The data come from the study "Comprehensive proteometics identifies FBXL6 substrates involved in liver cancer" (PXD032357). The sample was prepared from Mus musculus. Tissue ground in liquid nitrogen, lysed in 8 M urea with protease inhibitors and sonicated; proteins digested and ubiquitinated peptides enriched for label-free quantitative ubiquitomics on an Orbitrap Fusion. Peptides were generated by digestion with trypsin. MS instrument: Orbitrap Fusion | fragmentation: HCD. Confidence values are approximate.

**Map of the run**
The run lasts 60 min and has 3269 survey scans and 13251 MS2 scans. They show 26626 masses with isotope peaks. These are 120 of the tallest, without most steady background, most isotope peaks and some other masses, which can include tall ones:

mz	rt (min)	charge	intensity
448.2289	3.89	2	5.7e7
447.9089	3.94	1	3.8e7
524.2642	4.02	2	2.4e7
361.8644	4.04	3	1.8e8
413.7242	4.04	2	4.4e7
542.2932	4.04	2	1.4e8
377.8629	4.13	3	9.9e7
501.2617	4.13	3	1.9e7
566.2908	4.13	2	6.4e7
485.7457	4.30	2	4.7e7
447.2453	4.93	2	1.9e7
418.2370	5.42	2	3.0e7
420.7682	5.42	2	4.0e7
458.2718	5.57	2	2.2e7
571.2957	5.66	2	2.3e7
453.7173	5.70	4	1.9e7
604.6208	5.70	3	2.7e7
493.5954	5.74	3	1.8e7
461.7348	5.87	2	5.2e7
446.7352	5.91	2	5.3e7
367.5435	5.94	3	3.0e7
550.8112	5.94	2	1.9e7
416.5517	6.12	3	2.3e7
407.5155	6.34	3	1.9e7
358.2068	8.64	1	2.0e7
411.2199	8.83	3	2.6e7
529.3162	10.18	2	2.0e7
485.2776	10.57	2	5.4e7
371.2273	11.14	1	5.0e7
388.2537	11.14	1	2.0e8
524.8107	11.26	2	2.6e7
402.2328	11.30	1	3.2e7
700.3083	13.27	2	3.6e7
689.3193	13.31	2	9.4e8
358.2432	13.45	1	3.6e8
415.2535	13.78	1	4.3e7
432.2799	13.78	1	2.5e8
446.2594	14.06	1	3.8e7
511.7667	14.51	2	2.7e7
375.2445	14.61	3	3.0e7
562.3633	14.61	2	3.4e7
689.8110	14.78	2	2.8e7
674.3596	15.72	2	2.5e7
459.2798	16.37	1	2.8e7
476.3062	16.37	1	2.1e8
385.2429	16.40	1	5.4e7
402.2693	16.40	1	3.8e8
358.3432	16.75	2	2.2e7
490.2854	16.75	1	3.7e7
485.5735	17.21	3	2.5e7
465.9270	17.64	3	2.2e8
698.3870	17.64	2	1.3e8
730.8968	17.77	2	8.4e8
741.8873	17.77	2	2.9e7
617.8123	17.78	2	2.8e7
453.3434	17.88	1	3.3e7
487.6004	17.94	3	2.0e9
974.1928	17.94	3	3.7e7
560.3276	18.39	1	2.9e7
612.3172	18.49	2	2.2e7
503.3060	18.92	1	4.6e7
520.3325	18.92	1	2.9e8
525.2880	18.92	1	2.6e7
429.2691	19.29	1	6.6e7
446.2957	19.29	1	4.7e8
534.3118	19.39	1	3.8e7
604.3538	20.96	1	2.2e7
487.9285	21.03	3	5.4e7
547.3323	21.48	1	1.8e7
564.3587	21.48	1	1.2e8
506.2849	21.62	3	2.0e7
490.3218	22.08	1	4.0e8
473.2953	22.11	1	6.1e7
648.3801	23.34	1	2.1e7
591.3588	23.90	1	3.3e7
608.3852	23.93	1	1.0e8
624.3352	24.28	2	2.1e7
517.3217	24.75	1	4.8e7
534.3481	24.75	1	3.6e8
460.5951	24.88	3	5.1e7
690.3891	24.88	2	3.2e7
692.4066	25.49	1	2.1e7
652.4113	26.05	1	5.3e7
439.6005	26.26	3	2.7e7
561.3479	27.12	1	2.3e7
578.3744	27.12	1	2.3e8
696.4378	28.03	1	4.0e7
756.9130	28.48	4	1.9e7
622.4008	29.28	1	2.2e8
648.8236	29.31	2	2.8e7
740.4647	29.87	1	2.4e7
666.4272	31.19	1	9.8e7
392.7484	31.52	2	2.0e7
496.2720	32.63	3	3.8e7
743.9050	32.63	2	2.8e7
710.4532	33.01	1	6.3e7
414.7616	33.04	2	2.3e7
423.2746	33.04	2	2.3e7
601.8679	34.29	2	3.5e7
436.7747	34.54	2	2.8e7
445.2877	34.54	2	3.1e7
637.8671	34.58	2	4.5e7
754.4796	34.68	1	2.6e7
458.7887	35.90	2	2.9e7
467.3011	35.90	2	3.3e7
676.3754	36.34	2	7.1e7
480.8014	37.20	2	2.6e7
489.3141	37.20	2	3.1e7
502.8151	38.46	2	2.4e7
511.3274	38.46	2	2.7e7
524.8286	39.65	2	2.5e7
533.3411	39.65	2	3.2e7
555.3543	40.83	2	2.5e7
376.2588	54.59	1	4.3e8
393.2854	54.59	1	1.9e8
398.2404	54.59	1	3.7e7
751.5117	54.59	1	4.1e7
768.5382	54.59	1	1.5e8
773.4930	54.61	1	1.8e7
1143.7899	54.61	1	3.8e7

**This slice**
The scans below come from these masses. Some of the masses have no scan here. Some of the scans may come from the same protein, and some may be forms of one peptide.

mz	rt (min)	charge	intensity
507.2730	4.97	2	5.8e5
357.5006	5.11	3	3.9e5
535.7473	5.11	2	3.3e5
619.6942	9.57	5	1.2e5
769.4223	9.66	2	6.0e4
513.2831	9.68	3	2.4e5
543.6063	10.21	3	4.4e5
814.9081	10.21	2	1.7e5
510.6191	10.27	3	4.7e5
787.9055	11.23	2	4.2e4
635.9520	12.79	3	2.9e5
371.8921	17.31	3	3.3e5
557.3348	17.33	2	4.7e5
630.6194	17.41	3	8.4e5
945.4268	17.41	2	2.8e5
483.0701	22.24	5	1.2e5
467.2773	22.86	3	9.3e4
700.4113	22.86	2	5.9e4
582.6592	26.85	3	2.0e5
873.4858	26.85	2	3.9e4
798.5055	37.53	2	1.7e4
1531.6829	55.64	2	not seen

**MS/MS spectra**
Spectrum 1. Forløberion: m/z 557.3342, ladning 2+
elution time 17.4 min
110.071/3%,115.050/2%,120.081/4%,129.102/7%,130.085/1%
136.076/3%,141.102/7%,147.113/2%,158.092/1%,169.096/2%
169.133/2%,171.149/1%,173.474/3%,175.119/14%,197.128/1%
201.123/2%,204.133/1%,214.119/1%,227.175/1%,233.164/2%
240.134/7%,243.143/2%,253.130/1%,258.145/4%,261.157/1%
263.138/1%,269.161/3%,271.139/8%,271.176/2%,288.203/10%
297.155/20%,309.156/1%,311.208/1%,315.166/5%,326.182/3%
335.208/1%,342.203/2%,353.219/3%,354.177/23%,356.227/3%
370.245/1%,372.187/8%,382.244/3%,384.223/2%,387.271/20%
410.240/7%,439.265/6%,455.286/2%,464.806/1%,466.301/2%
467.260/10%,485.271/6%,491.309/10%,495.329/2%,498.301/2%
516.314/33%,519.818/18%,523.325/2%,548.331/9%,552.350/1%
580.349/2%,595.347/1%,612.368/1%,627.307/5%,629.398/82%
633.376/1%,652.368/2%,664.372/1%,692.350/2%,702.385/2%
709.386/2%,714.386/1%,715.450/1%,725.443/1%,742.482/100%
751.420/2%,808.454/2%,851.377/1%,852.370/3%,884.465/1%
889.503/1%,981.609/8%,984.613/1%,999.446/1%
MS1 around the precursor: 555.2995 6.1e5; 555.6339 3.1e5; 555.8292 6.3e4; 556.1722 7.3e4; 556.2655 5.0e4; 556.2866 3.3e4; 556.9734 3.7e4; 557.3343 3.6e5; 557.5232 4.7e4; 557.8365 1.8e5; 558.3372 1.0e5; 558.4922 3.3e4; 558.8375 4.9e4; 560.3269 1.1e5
Fragment matches: y1 (175.119), y2 (288.203), y3 (387.271), y4 (516.314), y5 (629.398), y6 (742.482), y7 (984.613), b2 (372.187), b3 (485.271), y1-NH3 (158.092), y2-NH3 (271.176), y3-NH3 (370.245), y4-H2O (498.301), y5-NH3 (612.368), b2-H2O (354.177), b3-H2O (467.260), b4-H2O (580.349), b5-H2O (709.386), b6-H2O (808.454), p-H2O^2+ (548.331), int(IL) (227.175), int(LEV) (342.203), int(K[GG]I) (356.227), int(ILEV) (455.286)
Peptide: EK[GG]ILEVIR, probability 99%
From: Interferon-gamma-inducible GTPase 10 (Gm12250, Q0GUM3)

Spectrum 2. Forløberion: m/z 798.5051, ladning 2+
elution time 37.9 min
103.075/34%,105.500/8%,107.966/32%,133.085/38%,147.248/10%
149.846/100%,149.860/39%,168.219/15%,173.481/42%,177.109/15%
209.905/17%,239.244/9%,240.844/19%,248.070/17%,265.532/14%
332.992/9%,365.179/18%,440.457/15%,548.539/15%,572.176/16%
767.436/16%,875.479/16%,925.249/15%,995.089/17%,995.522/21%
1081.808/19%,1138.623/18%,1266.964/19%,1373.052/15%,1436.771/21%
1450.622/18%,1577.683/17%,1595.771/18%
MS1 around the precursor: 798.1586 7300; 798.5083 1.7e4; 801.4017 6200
Fragment matches: no ion series assigned
Peptide: unidentified

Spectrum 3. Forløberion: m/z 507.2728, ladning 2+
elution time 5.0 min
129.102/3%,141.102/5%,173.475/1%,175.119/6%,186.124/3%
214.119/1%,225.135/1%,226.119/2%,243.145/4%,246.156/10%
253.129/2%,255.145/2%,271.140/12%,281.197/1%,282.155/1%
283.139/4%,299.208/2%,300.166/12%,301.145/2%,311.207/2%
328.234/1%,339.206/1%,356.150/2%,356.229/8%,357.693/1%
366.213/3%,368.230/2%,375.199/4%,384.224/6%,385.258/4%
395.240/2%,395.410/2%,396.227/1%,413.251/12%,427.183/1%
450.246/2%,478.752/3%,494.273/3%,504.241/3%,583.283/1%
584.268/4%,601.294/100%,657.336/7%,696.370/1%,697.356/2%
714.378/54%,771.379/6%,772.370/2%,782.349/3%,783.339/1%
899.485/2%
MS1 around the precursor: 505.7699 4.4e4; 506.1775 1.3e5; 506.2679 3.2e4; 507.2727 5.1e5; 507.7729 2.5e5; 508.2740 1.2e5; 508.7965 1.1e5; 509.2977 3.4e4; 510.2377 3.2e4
Fragment matches: y1 (175.119), y2 (246.156), y3 (375.199), y4 (504.241), y5 (601.294), y6 (714.378), y6^2+ (357.693), b2 (300.166), b3 (413.251), y5-H2O (583.283), y5-NH3 (584.268), y6-H2O (696.370), y6-NH3 (697.356), b2-H2O (282.155), b2-NH3 (283.139), b3-H2O (395.240), b3-NH3 (396.227), a3 (385.258), int(K[GG]L-CO) (328.234), int(K[GG]L) (356.229), int(PEEA) (427.183)
Peptide: GK[GG]LPEEAR, probability 99%
From: Glucose-6-phosphate isomerase (Gpi, P06745)

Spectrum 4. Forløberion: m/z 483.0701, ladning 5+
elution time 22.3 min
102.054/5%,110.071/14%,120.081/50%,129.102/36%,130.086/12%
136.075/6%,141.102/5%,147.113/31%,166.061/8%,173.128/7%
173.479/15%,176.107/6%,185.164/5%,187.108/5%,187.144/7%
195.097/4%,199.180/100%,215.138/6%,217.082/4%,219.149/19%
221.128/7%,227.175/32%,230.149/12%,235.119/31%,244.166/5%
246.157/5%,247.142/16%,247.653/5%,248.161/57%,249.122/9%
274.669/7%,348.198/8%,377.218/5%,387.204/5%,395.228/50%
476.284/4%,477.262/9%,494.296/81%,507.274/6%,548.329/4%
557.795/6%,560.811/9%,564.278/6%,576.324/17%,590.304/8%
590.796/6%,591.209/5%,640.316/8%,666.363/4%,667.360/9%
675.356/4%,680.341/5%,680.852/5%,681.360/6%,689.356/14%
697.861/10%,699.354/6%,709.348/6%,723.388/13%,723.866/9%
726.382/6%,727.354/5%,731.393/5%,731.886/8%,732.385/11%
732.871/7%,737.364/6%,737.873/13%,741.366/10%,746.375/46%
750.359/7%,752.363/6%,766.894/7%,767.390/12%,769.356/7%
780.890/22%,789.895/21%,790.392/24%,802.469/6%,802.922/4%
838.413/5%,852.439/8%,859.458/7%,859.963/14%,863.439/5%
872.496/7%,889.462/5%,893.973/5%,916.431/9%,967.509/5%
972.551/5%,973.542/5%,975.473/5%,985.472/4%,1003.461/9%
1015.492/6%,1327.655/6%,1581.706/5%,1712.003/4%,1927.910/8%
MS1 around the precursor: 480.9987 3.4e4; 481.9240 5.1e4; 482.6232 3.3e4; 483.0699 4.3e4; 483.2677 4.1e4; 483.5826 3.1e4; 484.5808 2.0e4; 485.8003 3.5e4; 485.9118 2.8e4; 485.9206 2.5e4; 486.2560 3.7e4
Fragment matches: y1 (147.113), y2 (248.161), y3 (395.228), y4 (494.296), y4^2+ (247.653), y12^2+ (667.360), y13^2+ (731.886), b2 (227.175), b14^2+ (859.458), y1-H2O (129.102), y1-NH3 (130.086), y2-H2O (230.149), y3-H2O (377.218), y4-H2O (476.284), y16-NH3^2+ (967.509), b15-H2O^2+ (893.973), a2 (199.180), int(VF-CO) (219.149), int(FT-CO) (221.128), int(PH) (235.119), int(VF) (247.142), int(FT) (249.122), int(PHK[GG]V) (576.324), int(PHK[GG]VF) (723.388), int(PHK[GG]VFE) (852.439), imm E (102.054), imm H (110.071), imm F (120.081), y13^2+ 13C (732.385), b14^2+ 13C (859.963)
Peptide: LLPHK[GG]VFEGNRPTNSIVFTK, probability 90%
From: Glucose-6-phosphate isomerase (Gpi, P06745)

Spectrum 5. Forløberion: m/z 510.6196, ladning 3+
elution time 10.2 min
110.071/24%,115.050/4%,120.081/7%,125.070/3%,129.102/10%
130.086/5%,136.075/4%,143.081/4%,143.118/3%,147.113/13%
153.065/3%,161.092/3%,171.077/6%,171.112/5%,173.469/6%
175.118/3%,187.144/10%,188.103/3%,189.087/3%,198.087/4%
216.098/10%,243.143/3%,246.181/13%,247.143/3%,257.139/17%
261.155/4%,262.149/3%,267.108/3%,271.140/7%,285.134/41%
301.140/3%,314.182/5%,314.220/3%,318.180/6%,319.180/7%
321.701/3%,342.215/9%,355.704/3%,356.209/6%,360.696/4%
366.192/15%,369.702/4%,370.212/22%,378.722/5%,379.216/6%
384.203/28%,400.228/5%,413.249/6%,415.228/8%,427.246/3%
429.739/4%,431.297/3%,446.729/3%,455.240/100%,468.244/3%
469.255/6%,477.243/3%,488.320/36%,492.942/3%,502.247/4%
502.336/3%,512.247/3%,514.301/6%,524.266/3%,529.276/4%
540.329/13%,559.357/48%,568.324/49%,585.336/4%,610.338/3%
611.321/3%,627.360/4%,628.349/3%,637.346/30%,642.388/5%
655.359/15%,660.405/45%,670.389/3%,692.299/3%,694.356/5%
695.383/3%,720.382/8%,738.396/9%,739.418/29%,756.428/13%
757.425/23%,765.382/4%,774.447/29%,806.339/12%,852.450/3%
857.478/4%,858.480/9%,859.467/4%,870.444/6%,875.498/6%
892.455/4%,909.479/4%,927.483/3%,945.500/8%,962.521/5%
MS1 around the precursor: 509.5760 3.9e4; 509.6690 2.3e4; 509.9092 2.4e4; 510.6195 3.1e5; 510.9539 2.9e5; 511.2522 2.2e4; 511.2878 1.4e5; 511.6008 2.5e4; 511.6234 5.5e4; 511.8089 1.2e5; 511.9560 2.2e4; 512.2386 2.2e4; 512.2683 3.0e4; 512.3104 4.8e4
Fragment matches: y1 (147.113), y2 (246.181), y3 (488.320), y4 (559.357), y5 (660.405), y6 (774.447), y7 (875.498), y8 (962.521), b2 (285.134), b3 (384.203), b4 (455.240), b5 (568.324), b6 (655.359), b8 (870.444), y1-H2O (129.102), y1-NH3 (130.086), y5-H2O (642.388), y5-H2O^2+ (321.701), y6-NH3 (757.425), y6-H2O^2+ (378.722), y6-NH3^2+ (379.216), y7-H2O (857.478), y7-NH3^2+ (429.739), y8-NH3 (945.500), b3-H2O (366.192), b6-H2O (637.346), b6-H2O^2+ (319.180), b7-H2O (738.396), b7-H2O^2+ (369.702), b9-H2O^2+ (477.243), a2 (257.139), a3 (356.209), a4 (427.246), a5 (540.329), a6 (627.360), int(VA-CO) (143.118), int(ST-CO) (161.092), int(ST-H2O) (171.077), int(VA) (171.112), int(TN-CO) (188.103), int(ST) (189.087), int(TN-H2O) (198.087), int(TN) (216.098), int(FV) (247.143), int(AK[GG]) (314.182), int(K[GG]V-CO) (314.220), int(FVA) (318.180), int(K[GG]V) (342.215), int(AK[GG]V) (413.249), int(TAK[GG]) (415.228), int(TAK[GG]V) (514.301), int(NTAK[GG]) (529.276), imm H (110.071), imm F (120.081)
Peptide: HFVALSTNTAK[GG]VK, probability 99%
From: Glucose-6-phosphate isomerase (Gpi, P06745)

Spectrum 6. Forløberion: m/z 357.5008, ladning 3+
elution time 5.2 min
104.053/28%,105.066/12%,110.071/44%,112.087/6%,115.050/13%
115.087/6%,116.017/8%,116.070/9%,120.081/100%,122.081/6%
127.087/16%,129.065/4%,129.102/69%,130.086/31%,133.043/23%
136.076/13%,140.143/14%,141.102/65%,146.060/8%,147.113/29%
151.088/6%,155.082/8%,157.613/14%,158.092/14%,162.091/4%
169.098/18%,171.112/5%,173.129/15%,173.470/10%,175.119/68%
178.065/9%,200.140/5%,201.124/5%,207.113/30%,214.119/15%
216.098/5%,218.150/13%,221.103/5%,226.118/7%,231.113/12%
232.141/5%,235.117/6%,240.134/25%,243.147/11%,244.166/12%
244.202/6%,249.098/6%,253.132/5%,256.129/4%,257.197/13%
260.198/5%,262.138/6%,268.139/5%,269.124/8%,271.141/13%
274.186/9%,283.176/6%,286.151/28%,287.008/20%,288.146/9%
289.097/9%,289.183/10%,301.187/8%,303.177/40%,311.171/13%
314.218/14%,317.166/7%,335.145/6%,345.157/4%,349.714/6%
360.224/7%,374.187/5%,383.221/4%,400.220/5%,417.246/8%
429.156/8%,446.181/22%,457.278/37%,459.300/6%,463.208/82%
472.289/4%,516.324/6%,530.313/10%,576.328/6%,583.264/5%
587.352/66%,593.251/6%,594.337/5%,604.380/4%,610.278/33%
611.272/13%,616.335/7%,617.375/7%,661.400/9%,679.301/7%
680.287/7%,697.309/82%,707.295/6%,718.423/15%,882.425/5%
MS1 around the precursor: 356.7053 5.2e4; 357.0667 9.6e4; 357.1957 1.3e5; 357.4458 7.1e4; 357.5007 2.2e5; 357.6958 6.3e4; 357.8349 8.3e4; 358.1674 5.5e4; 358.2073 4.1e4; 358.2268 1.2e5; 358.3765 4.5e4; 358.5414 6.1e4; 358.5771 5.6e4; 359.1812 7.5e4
Fragment matches: y1 (175.119), y2 (303.177), y3 (463.208), y4 (610.278), y5 (697.309), b2 (374.187), b3^2+ (231.113), y1-NH3 (158.092), y2-NH3 (286.151), y3-NH3 (446.181), y4-NH3 (593.251), y5-H2O (679.301), y5-NH3 (680.287), imm M (104.053), imm R-NH3 (112.087), imm F (120.081), imm C(cam) (133.043)
Peptide: MK[GG]SFC[Carbamidomethyl]QR, probability 99%
From: Glucose-6-phosphate isomerase (Gpi, P06745)

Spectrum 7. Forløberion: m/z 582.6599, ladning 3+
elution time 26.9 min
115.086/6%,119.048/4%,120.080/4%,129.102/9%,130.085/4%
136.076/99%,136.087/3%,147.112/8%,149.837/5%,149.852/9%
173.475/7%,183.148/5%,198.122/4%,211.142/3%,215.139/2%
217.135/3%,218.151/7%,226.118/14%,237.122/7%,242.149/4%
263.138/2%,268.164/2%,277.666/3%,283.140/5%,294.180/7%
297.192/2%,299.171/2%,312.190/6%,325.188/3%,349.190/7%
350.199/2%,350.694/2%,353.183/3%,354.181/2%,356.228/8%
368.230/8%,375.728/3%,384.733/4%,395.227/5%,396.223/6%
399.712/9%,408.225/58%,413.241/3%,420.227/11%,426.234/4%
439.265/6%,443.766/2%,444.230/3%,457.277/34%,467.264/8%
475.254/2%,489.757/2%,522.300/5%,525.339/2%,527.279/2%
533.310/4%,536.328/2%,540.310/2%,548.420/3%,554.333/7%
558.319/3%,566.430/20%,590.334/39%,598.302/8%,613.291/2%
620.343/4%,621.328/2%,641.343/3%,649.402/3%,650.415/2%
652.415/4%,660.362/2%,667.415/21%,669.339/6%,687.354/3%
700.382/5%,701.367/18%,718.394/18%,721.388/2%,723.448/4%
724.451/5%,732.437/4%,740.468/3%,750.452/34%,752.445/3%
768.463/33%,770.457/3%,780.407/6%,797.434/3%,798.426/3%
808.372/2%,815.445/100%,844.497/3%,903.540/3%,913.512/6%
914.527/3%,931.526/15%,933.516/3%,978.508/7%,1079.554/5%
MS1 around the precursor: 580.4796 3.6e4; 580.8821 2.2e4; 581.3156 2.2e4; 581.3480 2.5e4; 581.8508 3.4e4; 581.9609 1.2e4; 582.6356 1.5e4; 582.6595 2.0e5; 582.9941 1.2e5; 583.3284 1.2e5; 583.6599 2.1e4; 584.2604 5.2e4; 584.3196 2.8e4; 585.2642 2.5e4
Fragment matches: y1 (147.112), y2 (218.151), y3 (349.190), y4 (420.227), y5 (533.310), y6 (590.334), y7 (718.394), y8 (815.445), y8^2+ (408.225), y9 (978.508), y9^2+ (489.757), y10 (1079.554), b2 (356.228), b3 (457.277), b4 (554.333), b4^2+ (277.666), b5 (667.415), b6 (768.463), b6^2+ (384.733), b7 (931.526), y1-H2O (129.102), y1-NH3 (130.085), y7-NH3 (701.367), y8-NH3 (798.426), y8-NH3^2+ (399.712), y13-NH3^2+ (687.354), b3-H2O (439.265), b5-H2O (649.402), b6-H2O (750.452), b6-H2O^2+ (375.728), b7-H2O (913.512), a6 (740.468), int(PI-CO) (183.148), int(PQ-CO) (198.122), int(PI) (211.142), int(LT) (215.139), int(PQ) (226.118), int(GLA) (242.149), int(PQG) (283.140), int(LTP-H2O) (294.180), int(QGL) (299.171), int(LTP) (312.190), int(PQGL) (396.223), int(TPIT) (413.241), int(PQGLA) (467.264), int(PITY) (475.254), int(PQGLAM) (598.302), imm Y (136.076)
Peptide: K[GG]LTPITYPQGLAMAK, probability 99%
From: Ras-related C3 botulinum toxin substrate 1 (Rac1, P63001)

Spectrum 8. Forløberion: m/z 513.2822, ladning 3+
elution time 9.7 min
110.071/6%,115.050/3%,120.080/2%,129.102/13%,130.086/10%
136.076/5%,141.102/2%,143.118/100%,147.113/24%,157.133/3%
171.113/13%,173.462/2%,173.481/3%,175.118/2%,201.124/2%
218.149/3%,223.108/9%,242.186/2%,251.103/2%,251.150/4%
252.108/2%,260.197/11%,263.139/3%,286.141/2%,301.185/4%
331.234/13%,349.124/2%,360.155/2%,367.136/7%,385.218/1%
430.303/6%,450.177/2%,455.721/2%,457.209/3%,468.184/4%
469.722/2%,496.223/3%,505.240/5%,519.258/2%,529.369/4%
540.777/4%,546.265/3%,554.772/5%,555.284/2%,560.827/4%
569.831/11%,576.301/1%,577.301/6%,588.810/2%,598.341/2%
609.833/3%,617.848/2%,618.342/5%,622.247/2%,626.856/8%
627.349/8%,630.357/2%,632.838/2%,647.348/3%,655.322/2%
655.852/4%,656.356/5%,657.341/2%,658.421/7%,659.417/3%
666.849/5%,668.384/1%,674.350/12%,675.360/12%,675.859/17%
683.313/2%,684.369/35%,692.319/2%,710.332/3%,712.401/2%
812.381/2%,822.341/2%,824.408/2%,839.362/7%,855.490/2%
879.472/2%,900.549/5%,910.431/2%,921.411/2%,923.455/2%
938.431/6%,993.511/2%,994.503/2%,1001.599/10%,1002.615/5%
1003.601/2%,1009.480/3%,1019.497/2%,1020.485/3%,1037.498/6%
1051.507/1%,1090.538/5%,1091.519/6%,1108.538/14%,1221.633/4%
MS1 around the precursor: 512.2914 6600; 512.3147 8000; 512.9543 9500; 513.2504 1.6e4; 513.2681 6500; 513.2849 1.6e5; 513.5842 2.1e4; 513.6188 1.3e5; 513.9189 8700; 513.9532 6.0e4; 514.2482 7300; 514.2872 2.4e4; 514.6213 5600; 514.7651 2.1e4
Fragment matches: y1 (147.113), y2 (260.197), y3 (331.234), y4 (430.303), y5 (529.369), y6 (658.421), y7 (900.549), y8 (1001.599), y9^2+ (569.831), y10^2+ (626.856), y11^2+ (684.369), b2 (171.113), b3 (286.141), b8 (1009.480), b8^2+ (505.240), b9 (1108.538), b9^2+ (554.772), y1-H2O (129.102), y1-NH3 (130.086), y2-H2O (242.186), y9-H2O^2+ (560.827), y10-H2O^2+ (617.848), y10-NH3^2+ (618.342), y11-H2O^2+ (675.360), y11-NH3^2+ (675.859), b9-H2O (1090.538), b9-NH3 (1091.519), b9-NH3^2+ (546.265), a2 (143.118), int(NH) (252.108), int(DNH) (367.136), int(DNHT) (468.184), imm H (110.071)
Peptide: GIDNHTK[GG]EVVAIK, probability 99%
From: Serine/threonine-protein kinase 25 (Stk25, Q9Z2W1)

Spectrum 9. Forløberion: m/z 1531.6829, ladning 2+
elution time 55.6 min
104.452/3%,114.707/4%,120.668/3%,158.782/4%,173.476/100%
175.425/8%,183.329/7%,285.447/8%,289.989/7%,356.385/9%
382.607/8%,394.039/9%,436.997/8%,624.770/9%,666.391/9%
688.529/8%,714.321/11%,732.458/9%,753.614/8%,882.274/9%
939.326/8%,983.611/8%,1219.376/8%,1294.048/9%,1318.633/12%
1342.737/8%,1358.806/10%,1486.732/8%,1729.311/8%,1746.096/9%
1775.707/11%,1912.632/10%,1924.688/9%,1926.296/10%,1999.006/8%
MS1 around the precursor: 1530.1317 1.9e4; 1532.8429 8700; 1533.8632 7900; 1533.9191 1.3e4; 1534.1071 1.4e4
Fragment matches: no ion series assigned
Peptide: no peptide assigned

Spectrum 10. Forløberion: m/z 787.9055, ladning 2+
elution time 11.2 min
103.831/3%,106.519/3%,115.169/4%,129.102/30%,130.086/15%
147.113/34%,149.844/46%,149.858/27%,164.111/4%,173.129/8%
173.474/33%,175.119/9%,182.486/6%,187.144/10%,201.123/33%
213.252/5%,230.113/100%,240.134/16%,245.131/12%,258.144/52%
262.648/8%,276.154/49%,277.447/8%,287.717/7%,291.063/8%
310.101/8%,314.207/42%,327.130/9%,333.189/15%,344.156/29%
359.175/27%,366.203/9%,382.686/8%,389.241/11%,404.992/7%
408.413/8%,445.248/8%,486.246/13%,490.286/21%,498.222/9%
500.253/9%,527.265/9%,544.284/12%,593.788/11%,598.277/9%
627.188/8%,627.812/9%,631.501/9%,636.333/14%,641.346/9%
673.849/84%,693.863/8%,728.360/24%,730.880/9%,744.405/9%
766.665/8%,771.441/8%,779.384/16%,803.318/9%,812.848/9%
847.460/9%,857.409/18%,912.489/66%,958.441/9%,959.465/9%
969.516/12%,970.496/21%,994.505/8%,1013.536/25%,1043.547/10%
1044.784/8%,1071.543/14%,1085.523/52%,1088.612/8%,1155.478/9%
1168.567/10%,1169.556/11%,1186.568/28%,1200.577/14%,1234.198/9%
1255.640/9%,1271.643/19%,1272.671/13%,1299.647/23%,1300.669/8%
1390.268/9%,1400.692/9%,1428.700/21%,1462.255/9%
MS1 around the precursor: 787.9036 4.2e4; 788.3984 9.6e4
Fragment matches: y1 (147.113), y2 (276.154), y3 (389.241), y4 (490.286), y6 (847.460), y10^2+ (673.849), b6 (728.360), b7 (970.496), b8 (1085.523), b9 (1186.568), b9^2+ (593.788), b10 (1299.647), b11 (1428.700), y1-H2O (129.102), y1-NH3 (130.086), y2-H2O (258.144), b9-H2O (1168.567), b9-NH3 (1169.556), a2 (201.123), a3 (314.207), a11 (1400.692), p-NH3^2+ (779.384)
Peptide: LDLRDDK[GG]DTIEK, probability 99%
From: Ras-related C3 botulinum toxin substrate 1 (Rac1, P63001) (or a close relative)

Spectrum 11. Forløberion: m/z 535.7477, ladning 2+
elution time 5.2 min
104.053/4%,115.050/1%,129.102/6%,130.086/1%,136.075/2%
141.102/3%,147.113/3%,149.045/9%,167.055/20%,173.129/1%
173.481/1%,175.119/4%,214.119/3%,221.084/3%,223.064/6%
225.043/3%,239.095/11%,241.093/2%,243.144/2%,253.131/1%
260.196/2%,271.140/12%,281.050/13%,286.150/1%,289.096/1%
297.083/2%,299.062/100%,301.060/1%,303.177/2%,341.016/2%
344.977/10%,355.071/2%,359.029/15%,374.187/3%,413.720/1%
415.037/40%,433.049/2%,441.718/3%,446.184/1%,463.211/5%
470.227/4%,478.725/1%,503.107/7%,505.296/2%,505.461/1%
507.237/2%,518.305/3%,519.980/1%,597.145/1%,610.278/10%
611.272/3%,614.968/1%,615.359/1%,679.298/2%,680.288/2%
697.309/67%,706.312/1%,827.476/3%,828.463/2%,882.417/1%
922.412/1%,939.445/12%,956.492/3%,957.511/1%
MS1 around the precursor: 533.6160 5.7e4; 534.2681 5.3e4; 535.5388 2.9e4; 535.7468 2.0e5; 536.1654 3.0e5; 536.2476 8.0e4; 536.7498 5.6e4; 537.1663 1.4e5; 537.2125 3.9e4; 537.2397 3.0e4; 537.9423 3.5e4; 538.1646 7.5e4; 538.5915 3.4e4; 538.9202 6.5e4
The same neutral mass as scan 6, at another charge and at about the same time. Recurring here: that scan's b2, y1, y2, y3, y4 and y5.
Fragment matches: y1 (175.119), y2 (303.177), y3 (463.211), y4 (610.278), y5 (697.309), y6 (939.445), y6^2+ (470.227), b2 (374.187), y2-NH3 (286.150), y3-NH3 (446.184), y5-H2O (679.298), y5-NH3 (680.288), y6-NH3 (922.412), imm M (104.053)
Peptide: MK[GG]SFC[Carbamidomethyl]QR, probability 99%
From: Glucose-6-phosphate isomerase (Gpi, P06745)

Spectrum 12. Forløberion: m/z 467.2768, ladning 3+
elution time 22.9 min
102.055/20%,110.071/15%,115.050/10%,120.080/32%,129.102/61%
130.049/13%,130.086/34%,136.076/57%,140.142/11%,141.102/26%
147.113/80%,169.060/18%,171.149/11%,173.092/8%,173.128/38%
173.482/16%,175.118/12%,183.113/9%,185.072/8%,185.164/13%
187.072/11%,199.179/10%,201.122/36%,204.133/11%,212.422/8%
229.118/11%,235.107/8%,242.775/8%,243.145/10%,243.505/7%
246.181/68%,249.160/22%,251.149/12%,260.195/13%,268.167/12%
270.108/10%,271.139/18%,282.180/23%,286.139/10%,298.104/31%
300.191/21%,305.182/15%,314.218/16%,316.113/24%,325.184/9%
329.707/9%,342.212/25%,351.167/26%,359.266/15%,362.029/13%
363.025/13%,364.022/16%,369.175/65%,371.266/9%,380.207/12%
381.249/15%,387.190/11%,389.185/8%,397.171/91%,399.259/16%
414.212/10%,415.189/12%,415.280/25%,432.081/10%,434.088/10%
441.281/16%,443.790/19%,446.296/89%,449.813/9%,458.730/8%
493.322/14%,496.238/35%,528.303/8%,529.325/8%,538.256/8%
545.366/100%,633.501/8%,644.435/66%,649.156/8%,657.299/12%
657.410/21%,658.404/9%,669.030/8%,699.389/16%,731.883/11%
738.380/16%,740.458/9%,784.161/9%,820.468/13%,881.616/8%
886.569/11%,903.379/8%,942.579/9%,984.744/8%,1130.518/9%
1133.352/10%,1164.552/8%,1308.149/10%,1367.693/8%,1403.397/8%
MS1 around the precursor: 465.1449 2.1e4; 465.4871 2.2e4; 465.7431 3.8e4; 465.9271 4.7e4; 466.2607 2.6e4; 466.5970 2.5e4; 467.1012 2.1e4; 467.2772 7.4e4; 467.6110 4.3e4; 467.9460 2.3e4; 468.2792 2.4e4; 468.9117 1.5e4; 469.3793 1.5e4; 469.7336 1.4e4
Fragment matches: y1 (147.113), y2 (246.181), y3 (359.266), y4 (446.296), y5 (545.366), y6 (644.435), y7 (886.569), y7^2+ (443.790), y8^2+ (493.322), b2 (187.072), b3 (316.113), y1-H2O (129.102), y1-NH3 (130.086), b2-H2O (169.060), b3-H2O (298.104), b4-H2O (397.171), b5-H2O (496.238), b6-H2O (738.380), a1 (102.055), int(VSI-H2O) (282.180), int(GEV) (286.139), int(VSI) (300.191), int(VVSI) (399.259), int(VVK[GG]) (441.281)
Peptide: EGEVVK[GG]VVSIVK, probability 99%
From: Immunity-related GTPase family M protein 2 (Irgm2, A0A140LIF8)

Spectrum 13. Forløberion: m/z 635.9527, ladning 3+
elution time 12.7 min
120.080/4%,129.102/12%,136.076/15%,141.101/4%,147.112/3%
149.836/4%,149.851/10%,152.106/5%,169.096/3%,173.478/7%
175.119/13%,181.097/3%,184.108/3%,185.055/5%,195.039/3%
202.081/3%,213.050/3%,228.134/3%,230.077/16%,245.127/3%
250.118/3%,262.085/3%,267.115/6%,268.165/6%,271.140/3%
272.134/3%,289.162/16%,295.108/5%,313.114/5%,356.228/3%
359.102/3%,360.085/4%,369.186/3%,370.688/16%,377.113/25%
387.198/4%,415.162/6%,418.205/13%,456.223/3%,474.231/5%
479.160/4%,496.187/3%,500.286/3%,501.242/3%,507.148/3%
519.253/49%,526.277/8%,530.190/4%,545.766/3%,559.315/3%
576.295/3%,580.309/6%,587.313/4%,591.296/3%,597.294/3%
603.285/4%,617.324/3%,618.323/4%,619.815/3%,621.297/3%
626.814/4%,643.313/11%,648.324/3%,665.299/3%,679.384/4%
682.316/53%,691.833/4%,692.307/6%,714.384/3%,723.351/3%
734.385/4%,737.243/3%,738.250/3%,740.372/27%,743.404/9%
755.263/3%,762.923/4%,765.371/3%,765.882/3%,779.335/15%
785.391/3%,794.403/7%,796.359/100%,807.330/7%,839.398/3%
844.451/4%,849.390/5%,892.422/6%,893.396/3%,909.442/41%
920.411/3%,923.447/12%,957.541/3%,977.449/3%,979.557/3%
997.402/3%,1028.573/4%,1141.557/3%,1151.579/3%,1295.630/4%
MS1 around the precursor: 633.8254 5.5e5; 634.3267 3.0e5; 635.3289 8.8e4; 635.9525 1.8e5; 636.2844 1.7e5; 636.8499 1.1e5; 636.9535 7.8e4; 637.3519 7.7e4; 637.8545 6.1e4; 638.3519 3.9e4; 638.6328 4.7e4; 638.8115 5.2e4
Fragment matches: y1 (175.119), y2 (289.162), y3 (418.205), y4 (519.253), y5 (682.316), y6 (796.359), y7 (909.442), y8 (1151.579), y8^2+ (576.295), y9^2+ (619.815), y10 (1295.630), y10^2+ (648.324), y11^2+ (691.833), y12^2+ (765.371), b2 (230.077), b3 (377.113), b7 (755.263), b8 (997.402), y2-NH3 (272.134), y4-H2O (501.242), y6-NH3 (779.335), y7-NH3 (892.422), b2-NH3 (213.050), b3-CH4SO (313.114), b3-H2O (359.102), b3-NH3 (360.085), a2 (202.081), int(IN) (228.134), int(NM[Oxidation]) (262.085), int(M[Oxidation]F-CO) (267.115), int(M[Oxidation]F) (295.108), int(K[GG]I) (356.228), int(GSK[GG]-H2O) (369.186), int(GSK[GG]) (387.198), int(SGSK[GG]) (474.231), int(NM[Oxidation]FS) (496.187), int(GSK[GG]I) (500.286), imm F (120.080), imm Y (136.076)
Peptide: DNM[Oxidation]FSGSK[GG]INYTENR, probability 99%
From: Glucose-6-phosphate isomerase (Gpi, P06745)

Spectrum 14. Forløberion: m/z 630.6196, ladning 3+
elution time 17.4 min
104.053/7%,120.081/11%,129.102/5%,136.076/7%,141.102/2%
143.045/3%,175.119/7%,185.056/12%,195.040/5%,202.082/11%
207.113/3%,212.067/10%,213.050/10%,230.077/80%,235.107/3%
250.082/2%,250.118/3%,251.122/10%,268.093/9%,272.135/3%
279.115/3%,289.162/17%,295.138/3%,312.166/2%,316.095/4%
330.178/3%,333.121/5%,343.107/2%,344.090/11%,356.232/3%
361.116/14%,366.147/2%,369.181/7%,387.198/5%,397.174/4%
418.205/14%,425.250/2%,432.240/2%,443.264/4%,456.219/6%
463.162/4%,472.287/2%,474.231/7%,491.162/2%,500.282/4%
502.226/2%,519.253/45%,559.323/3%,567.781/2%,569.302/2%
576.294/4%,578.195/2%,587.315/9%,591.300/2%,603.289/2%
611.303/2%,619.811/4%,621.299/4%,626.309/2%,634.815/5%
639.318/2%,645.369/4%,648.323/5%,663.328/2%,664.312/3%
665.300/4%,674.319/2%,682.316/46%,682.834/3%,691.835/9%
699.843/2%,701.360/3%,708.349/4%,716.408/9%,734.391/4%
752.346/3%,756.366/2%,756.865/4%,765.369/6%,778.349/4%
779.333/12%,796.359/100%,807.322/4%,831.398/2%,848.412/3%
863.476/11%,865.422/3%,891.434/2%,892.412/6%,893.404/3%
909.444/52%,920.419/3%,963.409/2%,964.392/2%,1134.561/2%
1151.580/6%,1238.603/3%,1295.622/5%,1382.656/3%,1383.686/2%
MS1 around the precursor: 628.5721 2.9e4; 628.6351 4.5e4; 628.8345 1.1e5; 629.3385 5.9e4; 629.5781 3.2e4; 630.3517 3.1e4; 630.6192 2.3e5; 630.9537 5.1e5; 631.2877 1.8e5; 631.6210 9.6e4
Against scan 13, this peptide measures about 16.00 Da lighter. The peaks in common include scan 13's y7, y8, y8^2+, y9^2+, y10, y10^2+, y11^2+ and y12^2+. Shifted by that mass: scan 13's b3 to 361.116.
Fragment matches: y1 (175.119), y2 (289.162), y3 (418.205), y4 (519.253), y5 (682.316), y6 (796.359), y7 (909.444), y8 (1151.580), y8^2+ (576.294), y9 (1238.603), y9^2+ (619.811), y10 (1295.622), y10^2+ (648.323), y11 (1382.656), y11^2+ (691.835), y12^2+ (765.369), b2 (230.077), b3 (361.116), y2-NH3 (272.135), y4-NH3 (502.226), y4-H2O^2+ (251.122), y5-H2O (664.312), y6-H2O (778.349), y6-NH3 (779.333), y7-H2O (891.434), y7-NH3 (892.412), y8-NH3 (1134.561), y8-NH3^2+ (567.781), y10-H2O^2+ (639.318), y11-H2O^2+ (682.834), y12-H2O^2+ (756.366), b2-H2O (212.067), b2-NH3 (213.050), b3-H2O (343.107), b3-NH3 (344.090), b4-NH3 (491.162), b5-NH3 (578.195), a2 (202.082), a3 (333.121), int(FS-CO) (207.113), int(FS) (235.107), int(MF) (279.115), int(SK[GG]-H2O) (312.166), int(SK[GG]) (330.178), int(K[GG]I) (356.232), int(MFS) (366.147), int(GSK[GG]) (387.198), int(SK[GG]I-H2O) (425.250), int(SK[GG]I) (443.264), int(SGSK[GG]) (474.231), int(GSK[GG]I) (500.282), imm M (104.053), imm F (120.081), imm Y (136.076), y12-H2O^2+ 13C (756.865)
Peptide: DNMFSGSK[GG]INYTENR, probability 99%
From: Glucose-6-phosphate isomerase (Gpi, P06745)

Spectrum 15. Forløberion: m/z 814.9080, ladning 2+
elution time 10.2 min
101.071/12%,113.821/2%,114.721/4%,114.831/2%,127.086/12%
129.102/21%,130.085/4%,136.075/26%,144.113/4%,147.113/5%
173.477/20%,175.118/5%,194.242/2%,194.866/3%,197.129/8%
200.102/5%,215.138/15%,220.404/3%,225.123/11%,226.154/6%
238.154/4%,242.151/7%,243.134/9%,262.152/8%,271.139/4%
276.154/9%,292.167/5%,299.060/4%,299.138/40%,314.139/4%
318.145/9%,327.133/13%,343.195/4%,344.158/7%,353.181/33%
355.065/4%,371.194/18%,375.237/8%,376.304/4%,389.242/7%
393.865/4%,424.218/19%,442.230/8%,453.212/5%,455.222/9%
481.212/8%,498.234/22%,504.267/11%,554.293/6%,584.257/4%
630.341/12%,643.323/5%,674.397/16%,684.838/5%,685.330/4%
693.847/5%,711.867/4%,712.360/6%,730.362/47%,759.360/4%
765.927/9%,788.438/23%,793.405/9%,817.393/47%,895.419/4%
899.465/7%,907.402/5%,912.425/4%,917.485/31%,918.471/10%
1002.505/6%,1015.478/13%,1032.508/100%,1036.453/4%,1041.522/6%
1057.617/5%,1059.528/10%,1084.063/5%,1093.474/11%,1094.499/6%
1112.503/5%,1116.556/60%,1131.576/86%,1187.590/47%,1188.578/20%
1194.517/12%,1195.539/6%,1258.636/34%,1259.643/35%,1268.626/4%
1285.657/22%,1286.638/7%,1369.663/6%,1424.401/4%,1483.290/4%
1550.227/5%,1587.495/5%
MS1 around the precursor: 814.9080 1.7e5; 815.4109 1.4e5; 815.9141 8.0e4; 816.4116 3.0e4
Fragment matches: y1 (147.113), y2 (276.154), y3 (389.242), y4 (504.267), y6 (730.362), y7 (817.393), y8 (1059.528), y9 (1116.556), y10 (1187.590), y11 (1258.636), y12^2+ (693.847), b2 (243.134), b3 (371.194), b4 (442.230), b8 (899.465), y1-H2O (129.102), y1-NH3 (130.085), y8-H2O (1041.522), y12-NH3 (1369.663), y12-H2O^2+ (684.838), y12-NH3^2+ (685.330), b2-H2O (225.123), b3-H2O (353.181), b4-H2O (424.218), a2 (215.138), a3 (343.195), int(AAG) (200.102), int(QAA) (271.139), int(PEDLE) (584.257), imm Q (101.071), y11 13C (1259.643)
Peptide: ELQAAGK[GG]SPEDLEK, probability 99%
From: Glucose-6-phosphate isomerase (Gpi, P06745)

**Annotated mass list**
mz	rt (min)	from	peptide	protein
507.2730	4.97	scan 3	GK[GG]LPEEAR	Gpi
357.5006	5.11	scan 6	MK[GG]SFC[Carbamidomethyl]QR	Gpi
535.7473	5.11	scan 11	MK[GG]SFC[Carbamidomethyl]QR	Gpi
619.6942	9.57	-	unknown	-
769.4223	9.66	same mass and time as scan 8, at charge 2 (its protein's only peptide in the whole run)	GIDNHTK[GG]EVVAIK	Stk25 (rests on one peptide)
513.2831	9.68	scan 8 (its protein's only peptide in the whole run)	GIDNHTK[GG]EVVAIK	Stk25 (rests on one peptide)
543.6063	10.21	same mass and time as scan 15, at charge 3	ELQAAGK[GG]SPEDLEK	Gpi
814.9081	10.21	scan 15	ELQAAGK[GG]SPEDLEK	Gpi
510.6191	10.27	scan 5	HFVALSTNTAK[GG]VK	Gpi
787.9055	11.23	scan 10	LDLRDDK[GG]DTIEK	Rac1 (or a close relative)
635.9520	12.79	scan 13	DNM[Oxidation]FSGSK[GG]INYTENR	Gpi
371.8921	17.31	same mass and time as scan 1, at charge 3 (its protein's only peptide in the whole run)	EK[GG]ILEVIR	Gm12250 (rests on one peptide)
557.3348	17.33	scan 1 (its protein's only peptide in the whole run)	EK[GG]ILEVIR	Gm12250 (rests on one peptide)
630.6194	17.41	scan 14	DNMFSGSK[GG]INYTENR	Gpi
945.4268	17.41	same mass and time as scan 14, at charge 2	DNMFSGSK[GG]INYTENR	Gpi
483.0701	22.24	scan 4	LLPHK[GG]VFEGNRPTNSIVFTK	Gpi
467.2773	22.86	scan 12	EGEVVK[GG]VVSIVK	Irgm2
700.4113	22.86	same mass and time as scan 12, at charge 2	EGEVVK[GG]VVSIVK	Irgm2
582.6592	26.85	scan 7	K[GG]LTPITYPQGLAMAK	Rac1
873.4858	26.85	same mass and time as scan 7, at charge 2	K[GG]LTPITYPQGLAMAK	Rac1
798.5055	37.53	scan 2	unknown	-
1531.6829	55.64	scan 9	unknown	-

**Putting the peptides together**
- Scans 3, 4, 5, 6, 11, 13, 14 and 15: 6 peptides of Glucose-6-phosphate isomerase (Gpi, P06745). These scans cover residues 82-96, 129-135, 242-254, 439-446 and 448-481 of its 558 residues.
- Scans 7 and 10: 2 peptides of Ras-related C3 botulinum toxin substrate 1 (Rac1, P63001). These scans cover residues 117-128 and 133-147 of its 192 residues. 1 of the peptides could also come from a close relative.